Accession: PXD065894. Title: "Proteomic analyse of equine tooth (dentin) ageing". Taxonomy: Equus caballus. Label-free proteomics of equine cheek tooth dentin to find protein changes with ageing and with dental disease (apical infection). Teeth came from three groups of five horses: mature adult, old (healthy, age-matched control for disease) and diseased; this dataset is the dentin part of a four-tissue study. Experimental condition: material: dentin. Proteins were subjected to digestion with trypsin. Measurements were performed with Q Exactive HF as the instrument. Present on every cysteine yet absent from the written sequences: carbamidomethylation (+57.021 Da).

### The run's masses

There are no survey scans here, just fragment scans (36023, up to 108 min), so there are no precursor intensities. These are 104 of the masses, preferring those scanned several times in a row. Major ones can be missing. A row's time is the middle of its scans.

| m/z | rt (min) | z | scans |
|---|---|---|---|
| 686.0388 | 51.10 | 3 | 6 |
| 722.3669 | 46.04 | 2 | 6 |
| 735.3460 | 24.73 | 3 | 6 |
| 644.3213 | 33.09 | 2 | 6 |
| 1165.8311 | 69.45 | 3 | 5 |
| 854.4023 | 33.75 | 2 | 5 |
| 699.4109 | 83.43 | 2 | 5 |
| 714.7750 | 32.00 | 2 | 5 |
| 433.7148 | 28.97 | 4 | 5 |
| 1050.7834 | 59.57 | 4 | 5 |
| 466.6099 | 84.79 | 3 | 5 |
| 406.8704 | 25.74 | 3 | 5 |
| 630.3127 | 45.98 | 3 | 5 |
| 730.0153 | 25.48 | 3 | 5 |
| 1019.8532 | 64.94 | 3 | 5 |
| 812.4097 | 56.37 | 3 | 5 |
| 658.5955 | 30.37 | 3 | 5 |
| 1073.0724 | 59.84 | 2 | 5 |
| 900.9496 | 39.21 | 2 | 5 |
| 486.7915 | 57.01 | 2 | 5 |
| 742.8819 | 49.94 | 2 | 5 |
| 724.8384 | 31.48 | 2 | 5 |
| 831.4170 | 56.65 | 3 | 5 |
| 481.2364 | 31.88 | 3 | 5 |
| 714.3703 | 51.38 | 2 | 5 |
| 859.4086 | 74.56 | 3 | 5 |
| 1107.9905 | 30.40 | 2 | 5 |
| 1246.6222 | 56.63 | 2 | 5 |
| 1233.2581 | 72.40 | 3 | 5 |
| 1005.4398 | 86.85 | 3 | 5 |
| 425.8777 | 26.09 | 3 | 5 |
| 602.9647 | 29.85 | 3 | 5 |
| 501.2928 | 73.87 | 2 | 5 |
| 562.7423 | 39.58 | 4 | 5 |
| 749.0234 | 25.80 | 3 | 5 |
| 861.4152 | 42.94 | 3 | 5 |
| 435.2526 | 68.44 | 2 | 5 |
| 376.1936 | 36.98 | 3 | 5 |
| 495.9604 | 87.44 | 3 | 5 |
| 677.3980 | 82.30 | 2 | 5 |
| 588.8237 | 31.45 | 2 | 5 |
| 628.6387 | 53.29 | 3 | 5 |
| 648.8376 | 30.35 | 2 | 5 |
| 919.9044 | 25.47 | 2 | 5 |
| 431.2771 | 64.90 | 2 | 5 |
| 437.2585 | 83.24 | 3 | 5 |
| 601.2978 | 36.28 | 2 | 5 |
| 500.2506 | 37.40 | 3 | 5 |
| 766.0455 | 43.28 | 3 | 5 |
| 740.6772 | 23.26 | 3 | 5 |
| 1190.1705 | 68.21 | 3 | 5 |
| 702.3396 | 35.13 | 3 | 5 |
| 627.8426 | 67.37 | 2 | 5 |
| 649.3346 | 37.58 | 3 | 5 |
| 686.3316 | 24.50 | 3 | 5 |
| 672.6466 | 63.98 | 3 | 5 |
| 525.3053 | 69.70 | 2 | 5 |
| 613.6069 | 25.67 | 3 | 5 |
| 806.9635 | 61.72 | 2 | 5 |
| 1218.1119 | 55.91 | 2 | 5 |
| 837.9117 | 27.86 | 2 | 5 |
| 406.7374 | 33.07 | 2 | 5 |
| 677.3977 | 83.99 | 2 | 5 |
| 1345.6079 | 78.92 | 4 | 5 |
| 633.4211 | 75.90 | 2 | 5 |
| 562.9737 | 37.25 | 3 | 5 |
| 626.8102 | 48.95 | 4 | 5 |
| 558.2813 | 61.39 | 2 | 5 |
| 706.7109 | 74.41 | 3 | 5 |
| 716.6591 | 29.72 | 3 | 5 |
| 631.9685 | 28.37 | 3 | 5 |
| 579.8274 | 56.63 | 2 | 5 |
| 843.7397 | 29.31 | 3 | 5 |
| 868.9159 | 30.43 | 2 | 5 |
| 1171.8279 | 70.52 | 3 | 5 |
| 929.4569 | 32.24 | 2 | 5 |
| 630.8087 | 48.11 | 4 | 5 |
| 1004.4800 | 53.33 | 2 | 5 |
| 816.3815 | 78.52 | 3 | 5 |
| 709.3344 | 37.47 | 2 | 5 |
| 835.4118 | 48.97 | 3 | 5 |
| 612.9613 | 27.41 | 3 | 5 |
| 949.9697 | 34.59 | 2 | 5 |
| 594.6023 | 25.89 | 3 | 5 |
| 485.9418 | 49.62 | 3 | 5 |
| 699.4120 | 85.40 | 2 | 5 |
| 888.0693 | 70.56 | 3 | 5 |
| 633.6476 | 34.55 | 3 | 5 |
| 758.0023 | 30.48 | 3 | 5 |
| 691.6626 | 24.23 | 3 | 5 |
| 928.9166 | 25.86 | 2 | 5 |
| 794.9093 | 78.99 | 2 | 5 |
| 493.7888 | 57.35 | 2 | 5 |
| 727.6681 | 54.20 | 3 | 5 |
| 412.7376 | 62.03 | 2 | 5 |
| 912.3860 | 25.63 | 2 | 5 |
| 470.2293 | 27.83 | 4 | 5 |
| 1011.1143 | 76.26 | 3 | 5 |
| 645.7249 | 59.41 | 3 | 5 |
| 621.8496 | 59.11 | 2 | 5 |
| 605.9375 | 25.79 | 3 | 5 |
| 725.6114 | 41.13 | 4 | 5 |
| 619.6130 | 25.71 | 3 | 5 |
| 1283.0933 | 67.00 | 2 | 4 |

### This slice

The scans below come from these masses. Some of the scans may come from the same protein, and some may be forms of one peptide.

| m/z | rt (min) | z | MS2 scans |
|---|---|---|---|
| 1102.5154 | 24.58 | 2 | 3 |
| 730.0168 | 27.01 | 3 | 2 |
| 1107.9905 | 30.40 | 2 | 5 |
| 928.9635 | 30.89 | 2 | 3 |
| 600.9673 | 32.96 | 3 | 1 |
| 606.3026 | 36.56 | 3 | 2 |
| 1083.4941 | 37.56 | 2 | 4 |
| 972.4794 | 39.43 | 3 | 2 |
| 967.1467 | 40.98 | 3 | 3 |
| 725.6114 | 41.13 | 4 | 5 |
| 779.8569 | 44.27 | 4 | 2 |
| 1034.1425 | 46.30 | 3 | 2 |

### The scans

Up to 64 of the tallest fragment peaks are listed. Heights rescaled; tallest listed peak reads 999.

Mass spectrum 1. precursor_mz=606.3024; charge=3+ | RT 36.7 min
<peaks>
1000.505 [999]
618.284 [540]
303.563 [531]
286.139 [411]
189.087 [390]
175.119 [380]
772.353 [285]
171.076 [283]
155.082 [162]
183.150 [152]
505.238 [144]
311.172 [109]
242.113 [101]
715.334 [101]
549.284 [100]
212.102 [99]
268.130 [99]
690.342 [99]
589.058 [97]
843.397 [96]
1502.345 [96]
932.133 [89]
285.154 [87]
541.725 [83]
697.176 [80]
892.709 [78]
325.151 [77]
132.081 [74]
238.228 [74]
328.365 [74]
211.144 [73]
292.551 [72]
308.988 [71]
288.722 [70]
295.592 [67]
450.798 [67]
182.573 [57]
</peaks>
Peptide: GPP[+15.9949]GP[+15.9949]VGPP[+15.9949]GLAGPP[+15.9949]GESGR - 35% or GPP[+15.9949]GPVGP[+15.9949]P[+15.9949]GLAGPP[+15.9949]GESGR - 25%
Annotation for the leading candidate: b2 = 155.082; y1 = 175.119; b3 = 268.130; b4 = 325.151; y5 = 505.238; y6 = 618.284; y7 = 715.334; y8 = 772.353; y9 = 843.397

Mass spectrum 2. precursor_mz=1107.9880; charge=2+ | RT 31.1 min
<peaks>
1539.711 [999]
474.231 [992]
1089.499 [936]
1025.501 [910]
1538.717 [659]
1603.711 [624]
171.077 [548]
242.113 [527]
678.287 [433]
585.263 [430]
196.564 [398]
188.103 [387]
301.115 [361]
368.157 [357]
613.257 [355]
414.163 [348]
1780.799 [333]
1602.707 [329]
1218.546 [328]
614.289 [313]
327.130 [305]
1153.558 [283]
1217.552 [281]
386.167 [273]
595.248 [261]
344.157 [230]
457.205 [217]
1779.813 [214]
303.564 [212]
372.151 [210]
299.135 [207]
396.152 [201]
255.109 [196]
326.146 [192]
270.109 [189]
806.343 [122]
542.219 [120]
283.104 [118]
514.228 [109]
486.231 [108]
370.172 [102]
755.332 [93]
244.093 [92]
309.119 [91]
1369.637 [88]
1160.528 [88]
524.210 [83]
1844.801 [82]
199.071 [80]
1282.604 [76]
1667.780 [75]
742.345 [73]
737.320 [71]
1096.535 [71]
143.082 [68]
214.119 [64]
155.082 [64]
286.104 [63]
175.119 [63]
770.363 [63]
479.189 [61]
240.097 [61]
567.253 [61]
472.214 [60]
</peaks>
Peptide: GDAGAP[+15.9949]GAP[+15.9949]GSQGAP[+15.9949]GLQGM[+15.9949]P[+15.9949]GER - 75%
Annotation: y1 = 175.119; int(GAP[+15.9949]) = 242.113; b3 = 244.093; b4-H2O = 283.104; int(GAP[+15.9949]G) = 299.135; b4 = 301.115; y3-NH3 = 344.157; int(QGAP[+15.9949]) = 370.172; b5 = 372.151; int(P[+15.9949]GSQ) = 386.167; y4-NH3 = 457.205; y4 = 474.231; a7 = 514.228; b7-H2O = 524.210; b7 = 542.219; a8 = 585.263; b8-H2O = 595.248; b8 = 613.257; y6-CH4SO = 614.289; y6 = 678.287; y7-CH4SO = 742.345; y7 = 806.343; y10-CH4SO = 1025.501; y10 = 1089.499; y11-CH4SO = 1096.535; y12-CH4SO = 1153.558; y11 = 1160.528; y12 = 1217.552; y12 M+1 = 1218.546; y16-CH4SO = 1538.717; y16-CH4SO M+1 = 1539.711; y16 = 1602.707; y16 M+1 = 1603.711; y19-CH4SO = 1779.813

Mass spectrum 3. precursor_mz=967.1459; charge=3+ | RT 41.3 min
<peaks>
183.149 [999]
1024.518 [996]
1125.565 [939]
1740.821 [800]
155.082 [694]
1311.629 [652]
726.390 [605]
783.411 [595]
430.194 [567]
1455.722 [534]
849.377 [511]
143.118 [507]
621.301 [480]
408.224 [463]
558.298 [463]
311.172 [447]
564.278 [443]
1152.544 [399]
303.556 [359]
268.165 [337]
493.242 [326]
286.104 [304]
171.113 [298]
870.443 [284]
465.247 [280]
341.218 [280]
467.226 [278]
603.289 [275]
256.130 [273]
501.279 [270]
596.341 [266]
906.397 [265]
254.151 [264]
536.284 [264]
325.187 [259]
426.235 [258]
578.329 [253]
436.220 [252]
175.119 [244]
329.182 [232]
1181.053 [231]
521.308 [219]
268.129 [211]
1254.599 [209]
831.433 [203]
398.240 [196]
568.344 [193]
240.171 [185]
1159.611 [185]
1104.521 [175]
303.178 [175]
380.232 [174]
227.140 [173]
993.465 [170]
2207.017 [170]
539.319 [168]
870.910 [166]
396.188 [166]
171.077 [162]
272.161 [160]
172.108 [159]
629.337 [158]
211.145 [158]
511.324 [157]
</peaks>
Peptide: no peptide assigned

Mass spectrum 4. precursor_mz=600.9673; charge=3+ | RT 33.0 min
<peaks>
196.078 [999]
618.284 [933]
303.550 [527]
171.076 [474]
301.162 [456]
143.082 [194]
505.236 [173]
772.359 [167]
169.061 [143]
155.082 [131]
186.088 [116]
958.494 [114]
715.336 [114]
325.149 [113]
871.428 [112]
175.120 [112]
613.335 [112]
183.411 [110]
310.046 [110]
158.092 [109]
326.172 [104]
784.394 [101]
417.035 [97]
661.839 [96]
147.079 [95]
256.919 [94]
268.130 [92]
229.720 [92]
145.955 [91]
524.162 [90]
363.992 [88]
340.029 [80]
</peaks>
Peptide: GPP[+15.9949]GPVGPP[+15.9949]GLAGPP[+15.9949]GESGR - 35%
Annotation: b2 = 155.082; y1-NH3 = 158.092; y1 = 175.120; b3 = 268.130; y3-H2O = 301.162; b4 = 325.149; y5 = 505.236; y6 = 618.284; y7 = 715.336; y8 = 772.359; b11 = 958.494

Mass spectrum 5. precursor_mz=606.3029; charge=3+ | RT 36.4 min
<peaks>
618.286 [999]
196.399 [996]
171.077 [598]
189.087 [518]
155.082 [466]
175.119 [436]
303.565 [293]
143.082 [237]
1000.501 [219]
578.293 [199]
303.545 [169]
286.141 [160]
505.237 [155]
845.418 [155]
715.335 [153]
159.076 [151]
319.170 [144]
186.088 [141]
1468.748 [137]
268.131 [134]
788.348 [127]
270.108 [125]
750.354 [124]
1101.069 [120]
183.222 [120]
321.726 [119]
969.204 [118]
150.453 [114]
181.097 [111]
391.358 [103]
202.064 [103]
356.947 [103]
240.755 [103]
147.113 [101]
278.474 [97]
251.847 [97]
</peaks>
Peptide: GPP[+15.9949]GPVGPP[+15.9949]GLAGP[+15.9949]P[+15.9949]GESGR - 25% or GPP[+15.9949]GPVGP[+15.9949]P[+15.9949]GLAGPP[+15.9949]GESGR - 10%
Annotation for the leading candidate: b2 = 155.082; y1 = 175.119; b3 = 268.131; y3 = 319.170; y5 = 505.237; b7 = 578.293; y6 = 618.286; y8 = 788.348; b10 = 845.418

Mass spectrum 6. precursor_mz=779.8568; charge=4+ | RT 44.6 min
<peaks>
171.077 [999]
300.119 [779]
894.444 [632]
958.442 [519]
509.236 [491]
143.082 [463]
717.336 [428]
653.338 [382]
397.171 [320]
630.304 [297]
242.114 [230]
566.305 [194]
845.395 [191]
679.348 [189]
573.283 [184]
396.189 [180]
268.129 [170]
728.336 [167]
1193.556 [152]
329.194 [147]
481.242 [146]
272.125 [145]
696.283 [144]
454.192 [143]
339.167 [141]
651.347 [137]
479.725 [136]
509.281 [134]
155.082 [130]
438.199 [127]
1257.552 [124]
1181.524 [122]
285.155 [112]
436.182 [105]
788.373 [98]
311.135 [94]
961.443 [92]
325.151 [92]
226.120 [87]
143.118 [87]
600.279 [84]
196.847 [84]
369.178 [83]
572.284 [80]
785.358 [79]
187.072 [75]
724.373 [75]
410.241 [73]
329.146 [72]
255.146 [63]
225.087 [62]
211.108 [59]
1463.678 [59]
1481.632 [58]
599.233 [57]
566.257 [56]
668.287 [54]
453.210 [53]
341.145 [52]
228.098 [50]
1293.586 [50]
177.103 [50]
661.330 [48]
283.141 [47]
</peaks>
Peptide: GLP[+15.9949]GPP[+15.9949]GAP[+15.9949]GPQGFQGPP[+15.9949]GEP[+15.9949]GEP[+15.9949]GASGPM[+15.9949]GPR - 35%
Annotation: a2 = 143.118; int(P[+15.9949]GA) = 242.114; y2-NH3 = 255.146; int(P[+15.9949]GP) = 268.129; int(GPQ) = 283.141; int(P[+15.9949]GE) = 300.119; int(GPP[+15.9949]G) = 325.151; int(P[+15.9949]GAS) = 329.146; y3 = 329.194; int(PP[+15.9949]GA) = 339.167; int(P[+15.9949]GPQ) = 396.189; int(PP[+15.9949]GE) = 397.171; int(P[+15.9949]GPP[+15.9949]G) = 438.199; int(P[+15.9949]GPQG) = 453.210; y10^2 = 479.725; int(P[+15.9949]GPP[+15.9949]GA) = 509.236; y5-CH4SO = 509.281; y6-CH4SO = 566.305; y5 = 573.283; int(P[+15.9949]GEP[+15.9949]GE) = 599.233; int(P[+15.9949]GPQGF) = 600.279; y6 = 630.304; a8 = 651.347; y7-CH4SO = 653.338; b8-H2O = 661.330; b8 = 679.348; y7 = 717.336; y8-CH4SO = 724.373; y8 = 788.373; y9 = 845.395; y10-CH4SO = 894.444; y10 = 958.442; y13-CH4SO = 1193.556; y13 = 1257.552

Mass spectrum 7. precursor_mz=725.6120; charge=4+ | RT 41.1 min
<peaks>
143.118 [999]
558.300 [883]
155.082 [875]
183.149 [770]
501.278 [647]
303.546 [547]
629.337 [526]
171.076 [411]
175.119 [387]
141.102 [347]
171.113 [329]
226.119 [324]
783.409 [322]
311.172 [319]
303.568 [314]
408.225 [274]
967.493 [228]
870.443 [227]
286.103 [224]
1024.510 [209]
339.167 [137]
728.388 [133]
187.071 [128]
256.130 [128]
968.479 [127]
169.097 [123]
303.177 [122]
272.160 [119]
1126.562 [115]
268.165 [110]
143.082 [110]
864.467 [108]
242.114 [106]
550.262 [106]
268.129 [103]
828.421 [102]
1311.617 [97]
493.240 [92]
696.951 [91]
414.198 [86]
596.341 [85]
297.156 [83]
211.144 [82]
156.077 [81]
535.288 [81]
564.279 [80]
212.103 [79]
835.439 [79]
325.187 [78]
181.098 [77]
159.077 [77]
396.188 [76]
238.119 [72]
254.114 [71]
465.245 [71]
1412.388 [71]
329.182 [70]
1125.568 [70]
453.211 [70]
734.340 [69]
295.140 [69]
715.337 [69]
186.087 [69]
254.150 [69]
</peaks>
Peptide: GLTGPIGP[+15.9949]P[+15.9949]GPAGAP[+15.9949]GDKGETGPSGPAGPTGAR - 20% or GLTGPIGPP[+15.9949]GP[+15.9949]AGAP[+15.9949]GDKGETGPSGPAGPTGAR - 20%
Annotation for the leading candidate: int(PA-CO) = 141.102; int(GP[+15.9949]-CO) = 143.082; a2 = 143.118; int(GP) = 155.082; int(TG) = 159.077; int(PA) = 169.097; int(GP[+15.9949]) = 171.076; b2 = 171.113; y1 = 175.119; int(PI-CO) = 183.149; int(GE) = 187.071; int(PI) = 211.144; int(GPA) = 226.119; int(TGP-H2O) = 238.119; int(GAP[+15.9949]) = 242.114; b3-H2O = 254.150; int(TGP) = 256.130; int(P[+15.9949]GP) = 268.129; int(GPI) = 268.165; b3 = 272.160; int(P[+15.9949]GD) = 286.103; int(PAGA) = 297.156; y3 = 303.177; b4-H2O = 311.172; int(GPIG) = 325.187; b4 = 329.182; int(P[+15.9949]GPA) = 339.167; int(P[+15.9949]GPAG) = 396.188; b5-H2O = 408.225; int(P[+15.9949]GDK) = 414.198; y5 = 501.278; y6 = 558.300; b7 = 596.341; y7 = 629.337; y9 = 783.409; y10 = 870.443; y11 = 967.493; y12 = 1024.510; y13 = 1125.568; y15 = 1311.617

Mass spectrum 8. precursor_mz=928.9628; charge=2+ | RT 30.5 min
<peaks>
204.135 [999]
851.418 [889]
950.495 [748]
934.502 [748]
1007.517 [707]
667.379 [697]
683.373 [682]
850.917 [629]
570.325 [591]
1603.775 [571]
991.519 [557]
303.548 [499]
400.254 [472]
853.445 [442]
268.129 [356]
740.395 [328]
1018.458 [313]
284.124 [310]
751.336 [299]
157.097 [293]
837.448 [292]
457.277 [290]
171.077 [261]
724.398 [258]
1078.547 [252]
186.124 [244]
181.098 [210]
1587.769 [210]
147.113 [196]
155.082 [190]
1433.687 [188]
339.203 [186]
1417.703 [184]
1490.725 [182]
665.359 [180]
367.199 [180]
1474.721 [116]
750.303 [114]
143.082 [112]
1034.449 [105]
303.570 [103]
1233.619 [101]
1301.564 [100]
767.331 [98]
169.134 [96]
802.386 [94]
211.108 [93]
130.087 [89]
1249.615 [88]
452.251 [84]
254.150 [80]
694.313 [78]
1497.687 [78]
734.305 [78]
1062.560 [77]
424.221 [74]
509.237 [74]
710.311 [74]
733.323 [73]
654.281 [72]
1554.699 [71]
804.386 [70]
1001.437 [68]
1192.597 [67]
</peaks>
Peptide: VGPP[+15.9949]GPSGNAGPP[+15.9949]GP[+15.9949]P[+15.9949]GPVGK - 50% or VGPP[+15.9949]GPSGNAGP[+15.9949]P[+15.9949]GPP[+15.9949]GPVGK - 20%
Annotation for the leading candidate: y1-NH3 = 130.087; int(P[+15.9949]G-CO) = 143.082; y1 = 147.113; int(GP) = 155.082; b2 = 157.097; int(P[+15.9949]G) = 171.077; y2-H2O = 186.124; y2 = 204.135; int(PP[+15.9949]) = 211.108; b3 = 254.150; int(GPP[+15.9949]) = 268.129; int(P[+15.9949]GP[+15.9949]) = 284.124; a4 = 339.203; b4 = 367.199; y4 = 400.254; b5 = 424.221; y5 = 457.277; int(PP[+15.9949]GPSG) = 509.237; y6 = 570.325; y7 = 683.373; y8 = 740.395; y18^2 = 802.386; y19^2 = 850.917; y19^2 M+1 = 851.418; y9 = 853.445; y10 = 950.495; y11 = 1007.517; y12 = 1078.547; y13 = 1192.597; y14 = 1249.615; y17 = 1490.725; y18 = 1603.775

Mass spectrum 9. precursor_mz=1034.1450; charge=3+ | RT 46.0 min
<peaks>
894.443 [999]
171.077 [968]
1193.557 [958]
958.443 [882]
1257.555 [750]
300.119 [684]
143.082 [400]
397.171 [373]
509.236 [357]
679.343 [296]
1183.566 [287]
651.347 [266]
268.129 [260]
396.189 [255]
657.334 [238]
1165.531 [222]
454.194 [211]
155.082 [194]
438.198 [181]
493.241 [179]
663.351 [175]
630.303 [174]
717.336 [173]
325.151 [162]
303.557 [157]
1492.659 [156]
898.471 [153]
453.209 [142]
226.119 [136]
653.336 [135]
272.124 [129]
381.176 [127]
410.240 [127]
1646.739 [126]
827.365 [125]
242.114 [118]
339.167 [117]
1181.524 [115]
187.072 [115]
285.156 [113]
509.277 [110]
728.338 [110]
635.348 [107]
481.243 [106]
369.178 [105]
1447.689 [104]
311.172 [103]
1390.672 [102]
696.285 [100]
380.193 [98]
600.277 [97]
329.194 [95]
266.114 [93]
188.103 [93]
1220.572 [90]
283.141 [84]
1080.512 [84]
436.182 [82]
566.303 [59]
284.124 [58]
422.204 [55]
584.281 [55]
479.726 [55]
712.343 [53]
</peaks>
Peptide: GLP[+15.9949]GP[+15.9949]PGAPGPQGFQGPP[+15.9949]GEP[+15.9949]GEP[+15.9949]GASGPM[+15.9949]GPR - 15% or GLP[+15.9949]GPP[+15.9949]GAPGPQGFQGP[+15.9949]PGEP[+15.9949]GEP[+15.9949]GASGPM[+15.9949]GPR - 15% or GLP[+15.9949]GPPGAP[+15.9949]GPQGFQGP[+15.9949]PGEP[+15.9949]GEP[+15.9949]GASGPM[+15.9949]GPR - 5%
Annotation for the leading candidate: y3 = 329.194; y10^2 = 479.726; y6-CH4SO = 566.303; y6 = 630.303; a8 = 651.347; y7-CH4SO = 653.336; b8 = 679.343; y7 = 717.336; y17^2 = 827.365; y10-CH4SO = 894.443; y10 = 958.443; y12-CH4SO = 1080.512; y13-CH4SO = 1193.557; y13 = 1257.555; b15 = 1390.672; b16 = 1447.689; y18-CH4SO = 1646.739

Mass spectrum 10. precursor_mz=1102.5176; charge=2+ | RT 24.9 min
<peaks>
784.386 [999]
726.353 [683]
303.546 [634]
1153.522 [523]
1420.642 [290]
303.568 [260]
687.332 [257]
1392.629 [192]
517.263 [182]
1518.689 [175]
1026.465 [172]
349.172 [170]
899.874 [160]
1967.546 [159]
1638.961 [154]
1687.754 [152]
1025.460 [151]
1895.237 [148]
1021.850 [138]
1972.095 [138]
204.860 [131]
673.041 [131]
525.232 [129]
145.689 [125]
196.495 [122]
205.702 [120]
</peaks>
Peptide: GETGPAGRP[+15.9949]GEAGPP[+15.9949]GPP[+15.9949]GP[+15.9949]AGEK - 35%
Annotation: y5 = 517.263; int(P[+15.9949]GEAGP) = 525.232; y7 = 687.332; b8 = 726.353; y8 = 784.386; b11 = 1025.460; b11 M+1 = 1026.465; b13 = 1153.522; b16 = 1420.642; b19 = 1687.754

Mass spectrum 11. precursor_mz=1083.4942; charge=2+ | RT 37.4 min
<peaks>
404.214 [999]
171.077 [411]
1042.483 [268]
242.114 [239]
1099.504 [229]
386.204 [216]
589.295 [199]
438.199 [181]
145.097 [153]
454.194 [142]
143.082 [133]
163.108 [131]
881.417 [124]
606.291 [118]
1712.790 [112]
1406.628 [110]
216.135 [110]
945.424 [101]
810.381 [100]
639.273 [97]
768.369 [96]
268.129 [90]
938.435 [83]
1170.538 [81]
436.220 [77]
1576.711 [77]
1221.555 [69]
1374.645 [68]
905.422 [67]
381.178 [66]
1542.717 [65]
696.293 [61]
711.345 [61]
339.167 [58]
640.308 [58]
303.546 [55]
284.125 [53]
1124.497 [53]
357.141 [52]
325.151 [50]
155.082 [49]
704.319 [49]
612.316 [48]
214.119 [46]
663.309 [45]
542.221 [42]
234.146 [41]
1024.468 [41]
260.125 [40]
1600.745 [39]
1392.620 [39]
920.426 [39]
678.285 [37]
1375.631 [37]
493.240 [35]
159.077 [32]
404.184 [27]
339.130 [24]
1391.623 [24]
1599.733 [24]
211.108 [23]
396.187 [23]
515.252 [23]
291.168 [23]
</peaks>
Peptide: not identified

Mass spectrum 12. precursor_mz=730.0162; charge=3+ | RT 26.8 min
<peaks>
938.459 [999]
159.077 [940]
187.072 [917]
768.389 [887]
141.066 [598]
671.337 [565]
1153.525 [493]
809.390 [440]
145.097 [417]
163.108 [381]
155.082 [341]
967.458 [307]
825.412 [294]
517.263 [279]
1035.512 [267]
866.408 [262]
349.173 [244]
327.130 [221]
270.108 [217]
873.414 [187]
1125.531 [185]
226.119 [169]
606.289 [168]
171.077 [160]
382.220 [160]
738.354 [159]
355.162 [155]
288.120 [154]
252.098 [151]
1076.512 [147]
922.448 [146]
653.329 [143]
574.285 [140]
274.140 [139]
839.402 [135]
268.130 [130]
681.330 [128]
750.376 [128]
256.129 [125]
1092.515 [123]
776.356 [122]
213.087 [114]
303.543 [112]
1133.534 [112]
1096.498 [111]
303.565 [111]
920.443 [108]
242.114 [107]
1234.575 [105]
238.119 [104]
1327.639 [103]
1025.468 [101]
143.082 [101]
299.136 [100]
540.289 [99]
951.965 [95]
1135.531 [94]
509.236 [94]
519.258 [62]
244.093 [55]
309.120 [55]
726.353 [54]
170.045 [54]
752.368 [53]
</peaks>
Peptide: unknown

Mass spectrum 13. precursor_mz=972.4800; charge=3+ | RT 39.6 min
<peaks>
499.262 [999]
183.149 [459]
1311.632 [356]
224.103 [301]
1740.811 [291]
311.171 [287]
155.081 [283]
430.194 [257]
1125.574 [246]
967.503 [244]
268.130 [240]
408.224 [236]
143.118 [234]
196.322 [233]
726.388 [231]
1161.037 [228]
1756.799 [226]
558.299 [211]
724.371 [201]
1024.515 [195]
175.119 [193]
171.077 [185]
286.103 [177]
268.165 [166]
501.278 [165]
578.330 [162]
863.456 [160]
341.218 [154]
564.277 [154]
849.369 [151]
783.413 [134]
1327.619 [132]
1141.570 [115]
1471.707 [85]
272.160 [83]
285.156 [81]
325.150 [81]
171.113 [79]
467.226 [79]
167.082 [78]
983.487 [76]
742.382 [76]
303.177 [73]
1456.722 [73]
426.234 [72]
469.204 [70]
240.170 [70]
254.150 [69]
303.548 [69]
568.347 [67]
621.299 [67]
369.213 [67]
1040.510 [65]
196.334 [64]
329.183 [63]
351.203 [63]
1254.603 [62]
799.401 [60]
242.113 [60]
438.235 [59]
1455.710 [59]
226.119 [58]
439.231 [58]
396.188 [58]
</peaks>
Peptide: GLTGPIGPP[+15.9949]GP[+15.9949]AGAP[+15.9949]GDKGETGP[+15.9949]SGPAGPTGAR - 25% or GLTGPIGPP[+15.9949]GP[+15.9949]AGAP[+15.9949]GDKGETGPSGP[+15.9949]AGPTGAR - 15% or GLTGPIGP[+15.9949]P[+15.9949]GPAGAP[+15.9949]GDKGETGP[+15.9949]SGPAGPTGAR - 15% or GLTGPIGP[+15.9949]P[+15.9949]GP[+15.9949]AGAP[+15.9949]GDKGETGPSGPAGPTGAR - 10%
Annotation for the leading candidate: a2 = 143.118; b2 = 171.113; y1 = 175.119; int(GPA) = 226.119; int(GP[+15.9949]A) = 242.113; b3-H2O = 254.150; int(GPP[+15.9949]) = 268.130; int(GPI) = 268.165; b3 = 272.160; int(P[+15.9949]GD) = 286.103; y3 = 303.177; b4-H2O = 311.171; int(GPP[+15.9949]G) = 325.150; b4 = 329.183; int(LTGP) = 369.213; b5-H2O = 408.224; b5 = 426.234; int(DKGE) = 430.194; y5 = 501.278; y6 = 558.299; b7-H2O = 578.330; y8 = 726.388; y9 = 783.413; b10 = 863.456; y11 = 983.487; y12 = 1040.510; y13 = 1141.570; y15 = 1327.619; y16 = 1455.710; y16 M+1 = 1456.722; y19 = 1740.811

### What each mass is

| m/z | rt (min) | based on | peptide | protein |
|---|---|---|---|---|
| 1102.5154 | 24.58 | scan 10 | GETGPAGRP[+15.9949]GEAGPP[+15.9949]GPP[+15.9949]GP[+15.9949]AGEK (only a guess) | COL1A1, if the peptide is right |
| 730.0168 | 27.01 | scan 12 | unlabelled | - |
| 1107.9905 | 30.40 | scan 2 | GDAGAP[+15.9949]GAP[+15.9949]GSQGAP[+15.9949]GLQGM[+15.9949]P[+15.9949]GER (uncertain) | COL1A1, if the peptide is right |
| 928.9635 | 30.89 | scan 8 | VGPP[+15.9949]GPSGNAGPP[+15.9949]GP[+15.9949]P[+15.9949]GPVGK (uncertain) | COL1A1, if the peptide is right |
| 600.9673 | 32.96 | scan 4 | GPP[+15.9949]GPVGPP[+15.9949]GLAGPP[+15.9949]GESGR (only a guess) | COL1A1, if the peptide is right |
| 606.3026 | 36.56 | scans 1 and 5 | GPP[+15.9949]GP[+15.9949]VGPP[+15.9949]GLAGPP[+15.9949]GESGR (only a guess) | COL1A1, if the peptide is right |
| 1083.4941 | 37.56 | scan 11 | unlabelled | - |
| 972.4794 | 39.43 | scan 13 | GLTGPIGPP[+15.9949]GP[+15.9949]AGAP[+15.9949]GDKGETGP[+15.9949]SGPAGPTGAR (only a guess) | COL1A1, if the peptide is right |
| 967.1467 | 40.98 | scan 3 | unlabelled | - |
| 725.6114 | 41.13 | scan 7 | GLTGPIGP[+15.9949]P[+15.9949]GPAGAP[+15.9949]GDKGETGPSGPAGPTGAR (only a guess) | COL1A1, if the peptide is right |
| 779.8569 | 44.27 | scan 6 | GLP[+15.9949]GPP[+15.9949]GAP[+15.9949]GPQGFQGPP[+15.9949]GEP[+15.9949]GEP[+15.9949]GASGPM[+15.9949]GPR (only a guess) | COL1A1, if the peptide is right |
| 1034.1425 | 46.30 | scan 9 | GLP[+15.9949]GP[+15.9949]PGAPGPQGFQGPP[+15.9949]GEP[+15.9949]GEP[+15.9949]GASGPM[+15.9949]GPR (only a guess) | COL1A1, if the peptide is right |